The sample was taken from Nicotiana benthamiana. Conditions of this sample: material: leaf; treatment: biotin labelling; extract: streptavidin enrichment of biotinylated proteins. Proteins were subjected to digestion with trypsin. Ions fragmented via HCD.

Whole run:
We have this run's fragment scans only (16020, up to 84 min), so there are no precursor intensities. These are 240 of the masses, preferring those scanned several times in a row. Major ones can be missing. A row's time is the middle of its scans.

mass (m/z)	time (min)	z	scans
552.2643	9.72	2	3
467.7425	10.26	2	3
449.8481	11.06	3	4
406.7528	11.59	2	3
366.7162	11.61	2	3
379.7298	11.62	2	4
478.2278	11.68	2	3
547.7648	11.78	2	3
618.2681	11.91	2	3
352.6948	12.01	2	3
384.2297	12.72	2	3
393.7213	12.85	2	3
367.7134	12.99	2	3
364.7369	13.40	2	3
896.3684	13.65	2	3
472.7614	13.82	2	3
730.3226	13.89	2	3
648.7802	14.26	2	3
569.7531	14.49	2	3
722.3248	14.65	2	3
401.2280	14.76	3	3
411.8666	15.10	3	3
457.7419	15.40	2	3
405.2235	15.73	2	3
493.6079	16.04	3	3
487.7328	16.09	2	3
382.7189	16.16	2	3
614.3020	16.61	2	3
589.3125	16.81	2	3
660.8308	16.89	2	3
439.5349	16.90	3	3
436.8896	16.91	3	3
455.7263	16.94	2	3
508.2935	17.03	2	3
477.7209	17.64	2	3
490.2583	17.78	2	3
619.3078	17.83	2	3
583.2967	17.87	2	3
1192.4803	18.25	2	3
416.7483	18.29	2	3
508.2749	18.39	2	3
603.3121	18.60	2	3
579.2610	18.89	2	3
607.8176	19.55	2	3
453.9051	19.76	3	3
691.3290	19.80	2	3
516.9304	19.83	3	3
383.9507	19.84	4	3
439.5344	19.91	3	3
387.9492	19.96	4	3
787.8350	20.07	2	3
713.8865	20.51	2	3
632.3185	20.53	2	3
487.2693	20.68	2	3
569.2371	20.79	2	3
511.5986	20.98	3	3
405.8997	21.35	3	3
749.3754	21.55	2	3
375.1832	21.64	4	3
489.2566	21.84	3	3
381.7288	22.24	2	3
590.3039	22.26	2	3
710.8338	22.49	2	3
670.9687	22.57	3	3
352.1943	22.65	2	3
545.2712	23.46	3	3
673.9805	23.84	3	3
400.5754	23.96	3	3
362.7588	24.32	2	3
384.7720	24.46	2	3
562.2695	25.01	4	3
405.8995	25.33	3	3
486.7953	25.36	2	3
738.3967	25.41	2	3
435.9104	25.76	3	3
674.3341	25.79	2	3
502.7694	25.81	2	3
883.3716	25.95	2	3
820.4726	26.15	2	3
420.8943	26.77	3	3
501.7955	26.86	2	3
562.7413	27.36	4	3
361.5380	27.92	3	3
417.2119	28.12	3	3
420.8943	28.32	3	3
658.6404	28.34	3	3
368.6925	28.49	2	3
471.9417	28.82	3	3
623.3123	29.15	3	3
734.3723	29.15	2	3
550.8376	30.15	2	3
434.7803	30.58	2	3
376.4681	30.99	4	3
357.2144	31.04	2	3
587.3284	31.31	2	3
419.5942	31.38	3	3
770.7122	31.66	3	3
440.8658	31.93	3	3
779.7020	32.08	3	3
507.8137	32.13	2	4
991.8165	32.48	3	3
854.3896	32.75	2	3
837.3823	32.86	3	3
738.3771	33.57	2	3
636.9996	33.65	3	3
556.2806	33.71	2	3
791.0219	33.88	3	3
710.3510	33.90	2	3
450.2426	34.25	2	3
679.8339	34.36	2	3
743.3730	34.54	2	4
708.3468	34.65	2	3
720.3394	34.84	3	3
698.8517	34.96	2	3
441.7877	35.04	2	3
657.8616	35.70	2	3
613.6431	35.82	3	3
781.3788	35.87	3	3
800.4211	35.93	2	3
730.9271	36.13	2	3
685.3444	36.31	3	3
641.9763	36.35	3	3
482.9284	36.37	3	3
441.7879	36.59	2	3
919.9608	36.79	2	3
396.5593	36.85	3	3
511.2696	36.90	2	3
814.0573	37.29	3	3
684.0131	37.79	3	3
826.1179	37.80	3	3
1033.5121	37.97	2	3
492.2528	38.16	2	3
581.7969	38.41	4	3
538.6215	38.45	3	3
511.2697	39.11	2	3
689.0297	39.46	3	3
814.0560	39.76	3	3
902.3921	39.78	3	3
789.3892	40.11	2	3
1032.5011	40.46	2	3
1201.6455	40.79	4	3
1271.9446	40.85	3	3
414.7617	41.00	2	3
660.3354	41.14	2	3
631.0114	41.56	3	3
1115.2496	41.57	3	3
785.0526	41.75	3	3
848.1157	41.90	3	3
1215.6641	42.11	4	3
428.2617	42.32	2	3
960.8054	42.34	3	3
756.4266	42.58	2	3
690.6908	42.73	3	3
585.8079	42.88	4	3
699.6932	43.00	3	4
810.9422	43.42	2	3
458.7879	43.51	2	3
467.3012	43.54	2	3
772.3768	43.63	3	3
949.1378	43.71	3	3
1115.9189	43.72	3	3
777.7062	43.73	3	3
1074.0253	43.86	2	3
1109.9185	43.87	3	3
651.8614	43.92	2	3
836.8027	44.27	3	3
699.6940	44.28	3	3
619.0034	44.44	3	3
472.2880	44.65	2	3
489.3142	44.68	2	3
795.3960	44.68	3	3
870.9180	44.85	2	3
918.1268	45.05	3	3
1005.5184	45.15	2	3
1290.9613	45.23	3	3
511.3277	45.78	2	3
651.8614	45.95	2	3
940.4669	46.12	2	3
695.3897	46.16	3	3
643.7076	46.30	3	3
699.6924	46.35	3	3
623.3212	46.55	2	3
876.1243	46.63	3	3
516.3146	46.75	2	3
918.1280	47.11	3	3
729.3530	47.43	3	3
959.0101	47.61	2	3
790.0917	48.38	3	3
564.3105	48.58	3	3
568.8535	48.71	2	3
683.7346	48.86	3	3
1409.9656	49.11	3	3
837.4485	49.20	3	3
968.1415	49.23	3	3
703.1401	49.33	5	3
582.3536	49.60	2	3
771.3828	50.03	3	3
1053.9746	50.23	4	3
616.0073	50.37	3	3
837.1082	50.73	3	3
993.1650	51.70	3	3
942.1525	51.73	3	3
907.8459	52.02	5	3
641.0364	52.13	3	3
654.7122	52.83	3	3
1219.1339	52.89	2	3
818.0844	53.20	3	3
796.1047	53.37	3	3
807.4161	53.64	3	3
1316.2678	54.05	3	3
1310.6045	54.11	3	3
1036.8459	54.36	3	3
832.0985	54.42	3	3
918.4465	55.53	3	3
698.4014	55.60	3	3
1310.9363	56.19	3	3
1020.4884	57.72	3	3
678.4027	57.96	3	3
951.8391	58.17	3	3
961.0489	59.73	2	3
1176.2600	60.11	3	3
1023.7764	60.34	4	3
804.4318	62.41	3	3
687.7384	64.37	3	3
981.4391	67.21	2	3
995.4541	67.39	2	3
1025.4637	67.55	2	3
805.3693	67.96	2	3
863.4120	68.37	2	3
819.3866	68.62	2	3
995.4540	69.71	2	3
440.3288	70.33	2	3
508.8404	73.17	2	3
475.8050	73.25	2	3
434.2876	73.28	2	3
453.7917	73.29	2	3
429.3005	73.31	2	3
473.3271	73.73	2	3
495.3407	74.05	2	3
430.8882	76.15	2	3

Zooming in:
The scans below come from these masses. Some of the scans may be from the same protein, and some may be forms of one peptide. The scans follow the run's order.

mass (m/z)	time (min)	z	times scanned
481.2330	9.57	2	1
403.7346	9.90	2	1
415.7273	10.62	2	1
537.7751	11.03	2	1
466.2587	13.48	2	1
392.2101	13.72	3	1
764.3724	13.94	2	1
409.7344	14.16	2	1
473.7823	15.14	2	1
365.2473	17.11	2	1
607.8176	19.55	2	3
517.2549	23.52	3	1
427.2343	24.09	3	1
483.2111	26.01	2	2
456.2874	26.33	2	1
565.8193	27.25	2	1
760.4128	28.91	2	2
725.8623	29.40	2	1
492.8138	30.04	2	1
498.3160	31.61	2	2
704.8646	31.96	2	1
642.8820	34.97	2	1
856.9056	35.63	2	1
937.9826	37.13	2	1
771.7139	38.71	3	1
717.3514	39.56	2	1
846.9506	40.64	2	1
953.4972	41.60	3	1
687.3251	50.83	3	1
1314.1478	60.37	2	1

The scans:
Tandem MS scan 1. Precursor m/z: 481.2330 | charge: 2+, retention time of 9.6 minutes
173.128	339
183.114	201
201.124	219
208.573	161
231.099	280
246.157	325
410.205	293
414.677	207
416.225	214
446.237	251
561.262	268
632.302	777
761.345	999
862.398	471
Peaks accounted for:
mz,ion
246.157,y(2) +AR
446.237,y(4) +AE
561.262,y(5) +D
632.302,y(6) +A
761.345,y(7) +E
862.398,y(8) +T
201.124,b(2) +VT
183.114,b(2)-H2O
173.128,a(2)
231.099,internal TE
Putative peptide: VTEADAEAR 0.99

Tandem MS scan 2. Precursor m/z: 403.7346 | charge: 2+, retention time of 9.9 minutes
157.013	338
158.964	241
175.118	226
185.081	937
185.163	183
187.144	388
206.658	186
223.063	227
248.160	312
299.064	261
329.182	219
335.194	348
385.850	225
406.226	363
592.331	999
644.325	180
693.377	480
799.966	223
Peaks accounted for:
mz,ion
248.160,y(2) +TK
335.194,y(3) +S
406.226,y(4) +A
592.331,y(6) +SV
693.377,y(7) +T
187.144,a(2)
Putative peptide: LTSVASTK 0.99

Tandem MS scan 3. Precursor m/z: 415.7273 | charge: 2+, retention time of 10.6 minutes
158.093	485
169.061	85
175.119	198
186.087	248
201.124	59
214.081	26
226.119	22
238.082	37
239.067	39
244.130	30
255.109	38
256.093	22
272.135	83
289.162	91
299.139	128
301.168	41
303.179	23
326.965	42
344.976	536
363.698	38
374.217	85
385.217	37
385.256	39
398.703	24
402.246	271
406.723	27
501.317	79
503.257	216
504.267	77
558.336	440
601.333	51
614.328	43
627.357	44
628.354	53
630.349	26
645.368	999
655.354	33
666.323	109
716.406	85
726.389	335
Peaks accounted for:
mz,ion
175.119,y(1) +R
289.162,y(2) +N
402.246,y(3) +I
501.317,y(4) +V
558.336,y(5) +G
645.368,y(6) +S
716.406,y(7) +A
186.087,b(2) +NA
272.135,y(2)-NH3
385.217,y(3)-NH3
627.357,y(6)-H2O
169.061,b(2)-NH3
255.109,b(3)-H2O
256.093,b(3)-NH3
158.093,a(2)
406.723,precursor-H2O 2+
226.119,internal SGV-H2O
244.130,internal SGV
Putative peptide: NASGVINR 0.99

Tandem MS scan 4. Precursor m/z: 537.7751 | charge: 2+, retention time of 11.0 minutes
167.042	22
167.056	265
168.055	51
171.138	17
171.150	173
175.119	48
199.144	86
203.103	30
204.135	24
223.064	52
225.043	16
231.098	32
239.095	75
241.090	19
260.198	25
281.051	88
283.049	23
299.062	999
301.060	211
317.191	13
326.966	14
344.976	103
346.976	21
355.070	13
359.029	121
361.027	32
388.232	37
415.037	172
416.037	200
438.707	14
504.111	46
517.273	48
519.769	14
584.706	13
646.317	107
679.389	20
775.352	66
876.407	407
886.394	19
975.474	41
Peaks accounted for:
mz,ion
175.119,y(1) +R
317.191,y(3) +AA
388.232,y(4) +A
517.273,y(5) +E
646.317,y(6) +E
775.352,y(7) +E
876.407,y(8) +T
438.707,y(8) 2+
975.474,y(9) +V
199.144,b(2) +VV
171.150,a(2)
Putative peptide: VVTEEEAAAR 0.99

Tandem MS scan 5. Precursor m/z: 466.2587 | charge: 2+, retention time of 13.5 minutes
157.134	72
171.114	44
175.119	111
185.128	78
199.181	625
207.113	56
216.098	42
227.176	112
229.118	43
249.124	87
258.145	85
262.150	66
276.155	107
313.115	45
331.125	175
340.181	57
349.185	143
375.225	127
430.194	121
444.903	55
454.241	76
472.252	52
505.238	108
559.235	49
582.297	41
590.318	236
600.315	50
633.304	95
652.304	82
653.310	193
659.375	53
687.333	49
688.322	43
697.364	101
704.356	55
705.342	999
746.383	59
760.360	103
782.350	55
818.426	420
Peaks accounted for:
mz,ion
276.155,y(2) +EK
375.225,y(3) +V
590.318,y(5) +SQ
705.342,y(6) +D
818.426,y(7) +L
227.176,b(2) +LL
258.145,y(2)-H2O
687.333,y(6)-H2O
688.322,y(6)-NH3
199.181,a(2)
216.098,internal SQ
229.118,internal LD
313.115,internal DSQ-H2O
331.125,internal DSQ
430.194,internal DSQV
Putative peptide: LLDSQVEK 0.90

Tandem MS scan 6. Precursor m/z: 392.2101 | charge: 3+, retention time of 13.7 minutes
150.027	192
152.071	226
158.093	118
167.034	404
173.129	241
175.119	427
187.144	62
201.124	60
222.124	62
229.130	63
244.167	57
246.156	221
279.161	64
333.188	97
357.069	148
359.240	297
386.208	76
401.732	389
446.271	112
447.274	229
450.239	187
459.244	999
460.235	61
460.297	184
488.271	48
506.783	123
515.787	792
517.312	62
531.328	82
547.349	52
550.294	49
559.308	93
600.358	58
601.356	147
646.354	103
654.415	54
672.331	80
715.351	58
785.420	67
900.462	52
Peaks accounted for:
mz,ion
175.119,y(1) +R
246.156,y(2) +A
359.240,y(3) +L
531.328,y(5) +AT
646.354,y(6) +D
401.732,y(7) 2+ +R
459.244,y(8) 2+ +D
515.787,y(9) 2+ +I
559.308,y(10) 2+ +S
715.351,b(7)
158.093,y(1)-NH3
229.130,y(2)-NH3
785.420,y(7)-NH3
900.462,y(8)-NH3
450.239,y(8)-H2O 2+
506.783,y(9)-H2O 2+
550.294,y(10)-H2O 2+
386.208,precursor-H2O 3+
173.129,internal SI-CO
201.124,internal SI
Putative peptide: GSIDRDATLAR 0.99

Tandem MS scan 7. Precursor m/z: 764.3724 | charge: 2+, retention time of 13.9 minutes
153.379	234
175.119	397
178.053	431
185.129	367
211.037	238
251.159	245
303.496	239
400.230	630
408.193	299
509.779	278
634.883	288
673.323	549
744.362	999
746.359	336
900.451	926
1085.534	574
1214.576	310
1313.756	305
Peaks accounted for:
mz,ion
175.119,y(1) +R
400.230,y(3) +PQ
673.323,y(6) +SGE
744.362,y(7) +A
900.451,y(9) +GV
1085.534,y(11) +GQ
1214.576,y(12) +E
185.129,b(2) +LA
Putative peptide: LAEEGQGVASGEPQR 0.99

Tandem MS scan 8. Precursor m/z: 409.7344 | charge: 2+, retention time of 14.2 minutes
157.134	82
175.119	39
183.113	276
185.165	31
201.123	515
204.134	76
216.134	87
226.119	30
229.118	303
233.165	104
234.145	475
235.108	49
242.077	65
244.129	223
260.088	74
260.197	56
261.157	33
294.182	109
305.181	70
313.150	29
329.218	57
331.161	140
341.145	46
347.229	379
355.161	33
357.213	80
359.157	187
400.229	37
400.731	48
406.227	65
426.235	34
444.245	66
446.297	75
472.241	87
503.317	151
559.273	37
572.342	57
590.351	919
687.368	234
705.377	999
Peaks accounted for:
mz,ion
234.145,y(2) +SK
347.229,y(3) +L
446.297,y(4) +V
503.317,y(5) +G
590.351,y(6) +S
705.377,y(7) +D
229.118,b(2) +LD
472.241,b(5) +SGV
216.134,y(2)-H2O
329.218,y(3)-H2O
572.342,y(6)-H2O
687.368,y(7)-H2O
355.161,b(4)-H2O
201.123,a(2)
444.245,a(5)
400.731,precursor-H2O 2+
226.119,internal SGV-H2O
242.077,internal DSG-H2O
244.129,internal SGV
260.088,internal DSG
357.213,internal SGVL
359.157,internal DSGV
Putative peptide: LDSGVLSK 0.99

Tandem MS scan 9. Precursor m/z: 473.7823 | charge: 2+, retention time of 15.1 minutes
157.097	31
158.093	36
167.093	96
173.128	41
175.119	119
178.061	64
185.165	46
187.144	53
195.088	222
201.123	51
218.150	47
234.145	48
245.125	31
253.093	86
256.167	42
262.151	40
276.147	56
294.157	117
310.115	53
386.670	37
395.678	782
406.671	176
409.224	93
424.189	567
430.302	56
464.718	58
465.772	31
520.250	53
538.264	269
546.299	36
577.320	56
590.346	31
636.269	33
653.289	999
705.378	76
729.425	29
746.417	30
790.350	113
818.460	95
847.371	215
Relative to scan 8, the neutral mass is about 128.10 Da heavier. The peaks in common include that scan's y(2), y(6) and y(7).
Peaks accounted for:
mz,ion
234.145,y(2) +SK
590.346,y(6)
705.378,y(7) +D
818.460,y(8) +L
Putative peptide: KLDSGVLSK 0.90

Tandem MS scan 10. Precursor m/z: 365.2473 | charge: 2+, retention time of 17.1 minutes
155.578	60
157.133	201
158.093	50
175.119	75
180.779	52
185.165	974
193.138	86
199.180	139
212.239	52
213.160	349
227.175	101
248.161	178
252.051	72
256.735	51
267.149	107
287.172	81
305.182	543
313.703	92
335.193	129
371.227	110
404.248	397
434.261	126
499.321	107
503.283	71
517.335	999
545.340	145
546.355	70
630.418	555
Peaks accounted for:
mz,ion
248.161,y(2) +TK
305.182,y(3) +G
404.248,y(4) +V
517.335,y(5) +L
630.418,y(6) +L
213.160,b(2) +VL
287.172,y(3)-H2O
499.321,y(5)-H2O
185.165,a(2)
199.180,internal LL-CO
227.175,internal LL
371.227,internal LVGT
Putative peptide: VLLVGTK 0.99

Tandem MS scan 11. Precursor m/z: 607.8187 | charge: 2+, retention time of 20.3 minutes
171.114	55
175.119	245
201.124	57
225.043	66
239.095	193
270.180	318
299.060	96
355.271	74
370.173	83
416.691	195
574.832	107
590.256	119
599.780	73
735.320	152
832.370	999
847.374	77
Peaks accounted for:
mz,ion
175.119,y(1) +R
735.320,y(7)
832.370,y(8) +P
416.691,y(8) 2+
171.114,b(2) +LG
270.180,b(3) +V
Putative peptide: LGVIPGC(+57.02)GGTQR 0.90

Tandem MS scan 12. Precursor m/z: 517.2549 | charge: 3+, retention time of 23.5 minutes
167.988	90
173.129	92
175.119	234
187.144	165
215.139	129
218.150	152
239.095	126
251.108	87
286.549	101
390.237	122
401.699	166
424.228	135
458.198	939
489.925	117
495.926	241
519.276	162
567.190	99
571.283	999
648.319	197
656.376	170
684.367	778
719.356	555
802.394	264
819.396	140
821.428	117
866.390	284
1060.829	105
Peaks accounted for:
mz,ion
218.150,y(2) +AK
390.237,y(4) +TA
519.276,y(5) +E
648.319,y(6) +E
719.356,y(7) +A
866.390,y(8) +M(+15.99)
458.198,b(4)
571.283,b(5) +L
684.367,b(6) +L
802.394,y(8)-CH4SO
656.376,a(6)
495.926,precursor-CH4SO 3+
Putative peptide: RGEDLLM(+15.99)AEETAAK 0.99

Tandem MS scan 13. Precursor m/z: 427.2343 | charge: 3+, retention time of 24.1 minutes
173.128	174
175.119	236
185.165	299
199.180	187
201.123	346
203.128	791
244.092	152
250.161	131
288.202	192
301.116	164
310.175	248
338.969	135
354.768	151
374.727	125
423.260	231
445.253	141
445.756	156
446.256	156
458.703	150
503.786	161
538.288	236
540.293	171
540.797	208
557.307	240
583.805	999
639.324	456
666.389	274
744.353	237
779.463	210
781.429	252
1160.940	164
Peaks accounted for:
mz,ion
310.175,y(2) +YK
423.260,y(3) +L
538.288,y(4) +D
666.389,y(5) +K
779.463,y(6) +L
540.293,y(9) 2+ +GDQ
583.805,y(10) 2+ +S
201.123,b(2) +IS
445.253,y(7)-H2O 2+
445.756,y(7)-NH3 2+
173.128,a(2)
244.092,internal DQ
301.116,internal GDQ
446.256,y(7)-NH3 2+ M+1
540.797,y(9) 2+ M+1
Putative peptide: ISGDQLKDLYK 0.99

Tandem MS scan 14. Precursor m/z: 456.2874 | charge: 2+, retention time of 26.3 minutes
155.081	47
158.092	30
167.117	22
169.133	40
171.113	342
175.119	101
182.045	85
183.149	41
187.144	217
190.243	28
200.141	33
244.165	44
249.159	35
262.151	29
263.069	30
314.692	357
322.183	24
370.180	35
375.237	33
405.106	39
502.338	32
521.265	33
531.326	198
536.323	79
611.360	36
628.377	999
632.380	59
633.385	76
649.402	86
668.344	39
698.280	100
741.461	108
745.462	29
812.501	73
Peaks accounted for:
mz,ion
175.119,y(1) +R
262.151,y(2) +S
375.237,y(3) +L
531.326,y(5) +GV
628.377,y(6) +P
314.692,y(6) 2+
741.461,y(7) +L
812.501,y(8) +A
171.113,b(2) +VA
158.092,y(1)-NH3
155.081,internal PG
Putative peptide: VALPGVLSR 0.99

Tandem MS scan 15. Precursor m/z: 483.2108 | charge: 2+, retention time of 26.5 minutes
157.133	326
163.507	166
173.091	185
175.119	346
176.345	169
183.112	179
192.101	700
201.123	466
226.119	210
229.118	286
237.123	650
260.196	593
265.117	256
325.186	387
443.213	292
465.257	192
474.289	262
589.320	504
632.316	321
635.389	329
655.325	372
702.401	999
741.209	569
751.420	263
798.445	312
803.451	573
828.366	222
Peaks accounted for: no assignments
Putative peptide: no reliable match

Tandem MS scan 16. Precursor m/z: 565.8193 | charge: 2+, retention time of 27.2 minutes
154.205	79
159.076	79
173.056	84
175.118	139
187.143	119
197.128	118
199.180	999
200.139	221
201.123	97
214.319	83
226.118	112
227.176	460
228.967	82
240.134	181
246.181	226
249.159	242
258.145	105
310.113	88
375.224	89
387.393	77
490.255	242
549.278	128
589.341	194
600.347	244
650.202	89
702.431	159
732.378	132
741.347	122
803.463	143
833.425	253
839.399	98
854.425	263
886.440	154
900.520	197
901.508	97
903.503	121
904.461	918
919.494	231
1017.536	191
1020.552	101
Peaks accounted for:
mz,ion
246.181,y(2) +KV
375.224,y(3) +E
490.255,y(4) +D
732.378,y(6) +EL
833.425,y(7) +T
904.461,y(8) +A
1017.536,y(9) +L
227.176,b(2) +LL
199.180,a(2)
240.134,internal EK-H2O
258.145,internal EK
Putative peptide: LLATELDEKV 0.99

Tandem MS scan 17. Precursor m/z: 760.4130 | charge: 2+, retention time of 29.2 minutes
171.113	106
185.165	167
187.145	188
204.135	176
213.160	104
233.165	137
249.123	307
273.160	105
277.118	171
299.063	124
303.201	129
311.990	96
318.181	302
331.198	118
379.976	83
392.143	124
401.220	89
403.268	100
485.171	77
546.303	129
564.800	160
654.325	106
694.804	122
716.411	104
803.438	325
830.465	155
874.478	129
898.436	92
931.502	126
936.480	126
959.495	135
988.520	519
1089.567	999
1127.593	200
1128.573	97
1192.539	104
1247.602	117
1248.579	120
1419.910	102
Peaks accounted for:
mz,ion
546.303,y(6)
716.411,y(8) +GI
803.438,y(9) +S
874.478,y(10) +A
931.502,y(11) +G
988.520,y(12) +G
1089.567,y(13) +T
171.113,b(2) +VA
318.181,b(3) +F
401.220,y(4)-NH3
Putative peptide: VAFITGGASGIGAATAR 0.99

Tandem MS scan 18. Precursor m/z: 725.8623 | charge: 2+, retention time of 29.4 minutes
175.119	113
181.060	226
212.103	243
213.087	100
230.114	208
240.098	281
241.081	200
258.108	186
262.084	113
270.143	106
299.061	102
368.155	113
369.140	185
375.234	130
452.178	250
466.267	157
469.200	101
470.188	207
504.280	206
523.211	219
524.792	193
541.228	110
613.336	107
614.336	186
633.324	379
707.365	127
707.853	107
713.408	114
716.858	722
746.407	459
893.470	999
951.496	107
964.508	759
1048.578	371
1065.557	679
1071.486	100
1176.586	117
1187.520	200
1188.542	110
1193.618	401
Peaks accounted for:
mz,ion
175.119,y(1) +R
375.234,y(3) +IS
504.280,y(4) +E
633.324,y(5) +E
746.407,y(6) +I
893.470,y(7) +F
964.508,y(8) +A
1065.557,y(9) +T
1193.618,y(10) +Q
258.108,b(2) +QE
1176.586,y(10)-NH3
240.098,b(2)-H2O
241.081,b(2)-NH3
368.155,b(3)-H2O
369.140,b(3)-NH3
469.200,b(4)-H2O
470.188,b(4)-NH3
541.228,b(5)-NH3
230.114,a(2)
716.858,precursor-H2O 2+
Putative peptide: QEQTAFIEEISR 0.99

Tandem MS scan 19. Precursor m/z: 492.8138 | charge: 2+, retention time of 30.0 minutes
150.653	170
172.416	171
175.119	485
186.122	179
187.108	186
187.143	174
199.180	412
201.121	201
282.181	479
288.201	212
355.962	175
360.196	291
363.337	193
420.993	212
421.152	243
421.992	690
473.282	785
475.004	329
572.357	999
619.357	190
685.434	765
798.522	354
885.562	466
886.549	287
Peaks accounted for:
mz,ion
175.119,y(1) +R
360.196,y(3) +GQ
473.282,y(4) +L
572.357,y(5) +V
685.434,y(6) +L
798.522,y(7) +L
885.562,y(8) +S
187.108,b(2) +VS
282.181,b(3)-H2O
201.121,internal SL
Putative peptide: VSLLVLGQR 0.99

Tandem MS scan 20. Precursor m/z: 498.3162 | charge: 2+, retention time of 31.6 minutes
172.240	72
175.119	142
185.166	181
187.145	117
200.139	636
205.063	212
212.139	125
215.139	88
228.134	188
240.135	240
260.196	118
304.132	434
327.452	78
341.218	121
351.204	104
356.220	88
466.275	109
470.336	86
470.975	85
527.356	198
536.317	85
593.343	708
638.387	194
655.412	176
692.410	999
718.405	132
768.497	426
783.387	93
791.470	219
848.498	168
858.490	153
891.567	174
Peaks accounted for:
mz,ion
260.196,y(2) +LK
470.336,y(4) +PL
527.356,y(5) +G
655.412,y(6) +Q
768.497,y(7) +L
228.134,b(2) +NL
341.218,b(3) +L
638.387,y(6)-NH3
200.139,a(2)
Putative peptide: NLLQGPLLK 0.99

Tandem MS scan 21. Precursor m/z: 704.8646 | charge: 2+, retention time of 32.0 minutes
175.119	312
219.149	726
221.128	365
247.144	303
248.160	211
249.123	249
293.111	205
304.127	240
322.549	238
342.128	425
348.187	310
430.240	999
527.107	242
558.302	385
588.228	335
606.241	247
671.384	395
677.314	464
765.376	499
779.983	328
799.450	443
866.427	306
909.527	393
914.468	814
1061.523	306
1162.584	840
Peaks accounted for:
mz,ion
175.119,y(1) +R
430.240,y(4) +PSA
558.302,y(5) +Q
671.384,y(6) +L
799.450,y(7) +Q
914.468,y(8) +D
1061.523,y(9) +F
1162.584,y(10) +T
247.144,b(2) +VF
348.187,b(3) +T
219.149,a(2)
221.128,internal FT-CO
249.123,internal FT
Putative peptide: VFTFDQLQPSAR 0.99

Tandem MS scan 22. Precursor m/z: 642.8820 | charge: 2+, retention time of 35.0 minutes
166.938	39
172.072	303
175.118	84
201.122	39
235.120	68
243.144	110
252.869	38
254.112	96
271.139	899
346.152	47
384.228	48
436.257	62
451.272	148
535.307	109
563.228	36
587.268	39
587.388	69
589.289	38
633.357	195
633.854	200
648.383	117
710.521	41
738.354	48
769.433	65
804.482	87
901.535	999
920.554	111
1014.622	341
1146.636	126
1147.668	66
Peaks accounted for:
mz,ion
535.307,y(5)
804.482,y(8) +GVL
901.535,y(9) +P
451.272,y(9) 2+
1014.622,y(10) +L
172.072,b(2) +NG
271.139,b(3) +V
384.228,b(4) +L
254.112,b(3)-NH3
243.144,a(3)
201.122,internal LS
Putative peptide: NGVLPGVLSLSTK 0.99

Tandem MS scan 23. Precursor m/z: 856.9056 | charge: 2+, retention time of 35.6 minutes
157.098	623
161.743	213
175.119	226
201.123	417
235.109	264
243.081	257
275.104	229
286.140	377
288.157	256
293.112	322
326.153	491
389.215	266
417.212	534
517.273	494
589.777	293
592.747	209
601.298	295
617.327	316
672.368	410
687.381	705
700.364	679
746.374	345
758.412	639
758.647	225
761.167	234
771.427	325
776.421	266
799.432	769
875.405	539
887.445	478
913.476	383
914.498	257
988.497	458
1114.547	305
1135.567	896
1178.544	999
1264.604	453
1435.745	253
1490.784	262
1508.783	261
Peaks accounted for:
mz,ion
389.215,y(3) +QNK
617.327,y(5) +DL
746.374,y(6) +E
875.405,y(7) +E
988.497,y(8) +I
1135.567,y(9) +F
1264.604,y(10) +E
157.098,b(2) +GV
286.140,b(3) +E
Putative peptide: GVEYEFIEEDLQNK 0.99

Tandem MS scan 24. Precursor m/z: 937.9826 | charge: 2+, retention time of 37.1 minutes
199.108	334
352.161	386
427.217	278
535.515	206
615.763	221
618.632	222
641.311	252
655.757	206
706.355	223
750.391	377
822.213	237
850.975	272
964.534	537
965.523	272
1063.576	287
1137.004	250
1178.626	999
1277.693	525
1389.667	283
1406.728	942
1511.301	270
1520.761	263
Peaks accounted for:
mz,ion
750.391,y(7)
964.534,y(9) +TL
1063.576,y(10) +V
1178.626,y(11) +D
1277.693,y(12) +V
1406.728,y(13) +E
352.161,b(4)-H2O
199.108,internal PT
Putative peptide: GNPTVEVDVTLSNGVFAR 0.90

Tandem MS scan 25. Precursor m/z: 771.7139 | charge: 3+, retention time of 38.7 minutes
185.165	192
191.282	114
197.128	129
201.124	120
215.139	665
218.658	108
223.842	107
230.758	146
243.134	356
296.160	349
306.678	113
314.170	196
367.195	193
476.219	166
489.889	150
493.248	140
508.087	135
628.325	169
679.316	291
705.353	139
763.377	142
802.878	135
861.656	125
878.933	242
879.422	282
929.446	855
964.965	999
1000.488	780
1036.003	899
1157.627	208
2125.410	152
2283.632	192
Peaks accounted for:
mz,ion
493.248,y(5)
679.316,y(7) +GE
929.446,y(17) 2+
964.965,y(18) 2+ +A
1000.488,y(19) 2+ +A
1036.003,y(20) 2+ +A
243.134,b(2) +EL
314.170,b(3) +A
296.160,b(3)-H2O
367.195,b(4)-H2O
215.139,a(2)
Putative peptide: ELAAATSNFRPESFIGEGGFGR 0.90

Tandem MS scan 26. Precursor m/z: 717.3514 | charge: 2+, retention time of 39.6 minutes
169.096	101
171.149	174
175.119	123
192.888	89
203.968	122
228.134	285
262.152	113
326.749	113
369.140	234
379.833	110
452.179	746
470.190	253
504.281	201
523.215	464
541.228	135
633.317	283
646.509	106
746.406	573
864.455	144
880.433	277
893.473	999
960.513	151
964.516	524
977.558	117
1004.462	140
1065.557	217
Against scan 18, the neutral mass is about 17.02 Da lighter. The peaks in common include that scan's y(1), y(4), y(5), y(6), y(7), y(8) and y(9).
Peaks accounted for:
mz,ion
175.119,y(1) +R
262.152,y(2) +S
504.281,y(4) +EI
633.317,y(5) +E
746.406,y(6) +I
893.473,y(7) +F
964.516,y(8) +A
1065.557,y(9) +T
369.140,b(3) +(-17.03)-QEQ
470.190,b(4) +T
541.228,b(5) +A
452.179,b(4)-H2O
523.215,b(5)-H2O
Putative peptide: (-17.03)-QEQTAFIEEISR 0.99

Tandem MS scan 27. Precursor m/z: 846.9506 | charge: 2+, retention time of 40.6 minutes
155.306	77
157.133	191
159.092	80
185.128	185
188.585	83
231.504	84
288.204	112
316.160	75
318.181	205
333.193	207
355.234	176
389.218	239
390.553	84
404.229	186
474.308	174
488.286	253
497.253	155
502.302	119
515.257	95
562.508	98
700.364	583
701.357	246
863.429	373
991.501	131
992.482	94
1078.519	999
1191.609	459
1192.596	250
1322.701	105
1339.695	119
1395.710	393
Peaks accounted for:
mz,ion
288.204,y(2) +LR
488.286,y(4) +AE
700.364,y(6) +PD
863.429,y(7) +Y
991.501,y(8) +Q
1078.519,y(9) +S
1191.609,y(10) +I
1395.710,y(12) +GF
185.128,b(2) +AI
355.234,b(4) +IG
502.302,b(5) +F
157.133,a(2)
474.308,a(5)
318.181,internal IGF
Putative peptide: AIIGFISQYPDAELR 0.99

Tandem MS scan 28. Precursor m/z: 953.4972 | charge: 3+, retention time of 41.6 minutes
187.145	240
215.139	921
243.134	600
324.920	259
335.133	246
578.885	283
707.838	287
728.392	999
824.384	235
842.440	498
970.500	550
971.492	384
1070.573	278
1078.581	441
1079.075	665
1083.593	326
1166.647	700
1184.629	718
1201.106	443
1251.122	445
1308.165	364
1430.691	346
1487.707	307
Peaks accounted for:
mz,ion
728.392,y(7)
842.440,y(8) +N
970.500,y(9) +Q
1083.593,y(10) +I
1184.629,y(11) +T
1078.581,y(19) 2+
1251.122,y(22) 2+ +TDE
243.134,b(2) +EL
215.139,a(2)
1079.075,y(19) 2+ M+1
Putative peptide: ELLTDEPFTREDLITIQNPNALDAK at M+2 0.90

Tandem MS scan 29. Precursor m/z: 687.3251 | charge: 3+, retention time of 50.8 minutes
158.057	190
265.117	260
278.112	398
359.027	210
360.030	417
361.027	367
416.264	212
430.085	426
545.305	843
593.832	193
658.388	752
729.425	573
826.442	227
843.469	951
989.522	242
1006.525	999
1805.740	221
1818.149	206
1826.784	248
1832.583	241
Peaks accounted for:
mz,ion
416.264,y(3) +QLR
545.305,y(4) +E
658.388,y(5) +L
729.425,y(6) +A
843.469,y(7) +N
1006.525,y(8) +Y
826.442,y(7)-NH3
265.117,a(2)
278.112,internal YN
Putative peptide: YEDEVDGFVYNALEQLR 0.90

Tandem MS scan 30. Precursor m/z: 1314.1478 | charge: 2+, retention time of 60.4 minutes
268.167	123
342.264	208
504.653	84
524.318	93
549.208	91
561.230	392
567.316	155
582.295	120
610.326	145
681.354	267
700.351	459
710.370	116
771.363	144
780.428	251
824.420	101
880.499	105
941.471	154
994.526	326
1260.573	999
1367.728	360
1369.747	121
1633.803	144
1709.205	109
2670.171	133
Peaks accounted for: no assignments
Putative peptide: not identified

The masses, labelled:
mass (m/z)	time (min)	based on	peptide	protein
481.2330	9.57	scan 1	VTEADAEAR	Uncharacterized protein LOC107806965 (A0AC58SGD4)
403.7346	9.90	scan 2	LTSVASTK	Exportin-2 (A0A1S3YR11)
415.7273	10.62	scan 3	NASGVINR	Reticulon-like protein (A0A1U7XBM3)
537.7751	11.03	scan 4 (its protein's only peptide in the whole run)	VVTEEEAAAR	WW domain-binding protein 4 (A0A1U7YB91) (rests on one peptide)
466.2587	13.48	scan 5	LLDSQVEK	Protein DETOXIFICATION (A0A1U7WIL1)
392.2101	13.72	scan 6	GSIDRDATLAR	Remorin-like (A0A1U7W1A6)
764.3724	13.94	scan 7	LAEEGQGVASGEPQR	Protein ROOT HAIR DEFECTIVE 3 homolog (A0A1U7W4M5)
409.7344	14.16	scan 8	LDSGVLSK	Reticulon-like protein (A0A1U7XBM3)
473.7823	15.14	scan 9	KLDSGVLSK	Reticulon-like protein (A0A1U7XBM3)
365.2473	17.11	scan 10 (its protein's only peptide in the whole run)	VLLVGTK	50S ribosomal protein L21, chloroplastic (A0A1U7X1R7) (rests on one peptide)
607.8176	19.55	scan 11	LGVIPGC(+57.02)GGTQR	Peroxisomal fatty acid beta-oxidation multifunctional protein AIM1-like (A0A1U7XCC7)
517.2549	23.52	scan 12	RGEDLLM(+15.99)AEETAAK	Remorin-like (A0A1U7W1A6)
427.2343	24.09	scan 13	ISGDQLKDLYK	phosphopyruvate hydratase (A0A1U7VQN7)
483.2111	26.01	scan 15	unassigned	-
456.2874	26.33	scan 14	VALPGVLSR	Protein DETOXIFICATION (A0A1U7WIL1)
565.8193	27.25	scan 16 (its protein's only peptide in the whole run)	LLATELDEKV	UDP-galactose transporter 2-like (A0A1U7Y7P1) (rests on one peptide)
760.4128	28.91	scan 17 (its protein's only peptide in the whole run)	VAFITGGASGIGAATAR	Secoisolariciresinol dehydrogenase-like (A0A1U7WHG8) (rests on one peptide)
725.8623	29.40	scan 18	QEQTAFIEEISR	Poly(U)-specific endoribonuclease-B (A0A1U7WBC2)
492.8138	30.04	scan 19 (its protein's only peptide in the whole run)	VSLLVLGQR	Uncharacterized protein LOC104239200 (A0A1U7XMF9) (rests on one peptide)
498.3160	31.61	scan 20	NLLQGPLLK	Uncharacterized protein LOC107806965 (A0AC58SGD4)
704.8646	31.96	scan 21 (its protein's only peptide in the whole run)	VFTFDQLQPSAR	Protein GPR107-like (A0A1U7W9B1) (rests on one peptide)
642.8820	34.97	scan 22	NGVLPGVLSLSTK	Protein ROOT HAIR DEFECTIVE 3 homolog (A0A1U7W4M5)
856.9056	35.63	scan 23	GVEYEFIEEDLQNK	Probable glutathione S-transferase (A0A1U7VUK4)
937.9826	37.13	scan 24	GNPTVEVDVTLSNGVFAR	phosphopyruvate hydratase (A0A1U7VQN7)
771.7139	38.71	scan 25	ELAAATSNFRPESFIGEGGFGR	non-specific serine/threonine protein kinase (A0A1U7VA65)
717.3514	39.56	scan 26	(-17.03)-QEQTAFIEEISR	Poly(U)-specific endoribonuclease-B (A0A1U7WBC2)
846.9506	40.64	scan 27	AIIGFISQYPDAELR	Uncharacterized membrane protein At1g16860-like (A0A1U7YPS0)
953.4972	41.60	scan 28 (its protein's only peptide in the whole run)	ELLTDEPFTREDLITIQNPNALDAK at M+2	Peptidyl-prolyl cis-trans isomerase CYP65 (A0A1U7YKW9) (rests on one peptide)
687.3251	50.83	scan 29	YEDEVDGFVYNALEQLR	Reticulon-like protein (A0A1U7XBM3)
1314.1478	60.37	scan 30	unassigned	-

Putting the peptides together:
- Scans 1 and 20: 2 peptides of Uncharacterized protein LOC107806965 (LOC107806965, A0AC58SGD4, Nicotiana tabacum). These scans cover residues 31-39 and 341-349 of its 496 residues.
- Scans 3, 8, 9 and 29: 4 peptides of Reticulon-like protein (LOC104232361, A0A1U7XBM3, Nicotiana sylvestris). These scans cover residues 115-122, 207-223 and 228-236 of its 248 residues.
- Scans 5 and 14: 2 peptides of Protein DETOXIFICATION (LOC104224190, A0A1U7WIL1, Nicotiana sylvestris). These scans cover residues 11-18 and 36-44 of its 486 residues.
- Scans 6 and 12: 2 peptides of Remorin-like (LOC104221604, A0A1U7W1A6, Nicotiana sylvestris). These scans cover residues 52-62 and 149-162 of its 178 residues.
- Scans 7 and 22: 2 peptides of Protein ROOT HAIR DEFECTIVE 3 homolog (LOC104220115, A0A1U7W4M5, Nicotiana sylvestris). These scans cover residues 734-746 and 758-772 of its 819 residues.
- Scans 13 and 24: 2 peptides of phosphopyruvate hydratase (LOC104215959, A0A1U7VQN7, Nicotiana sylvestris). These scans cover residues 17-34 and 278-288 of its 444 residues.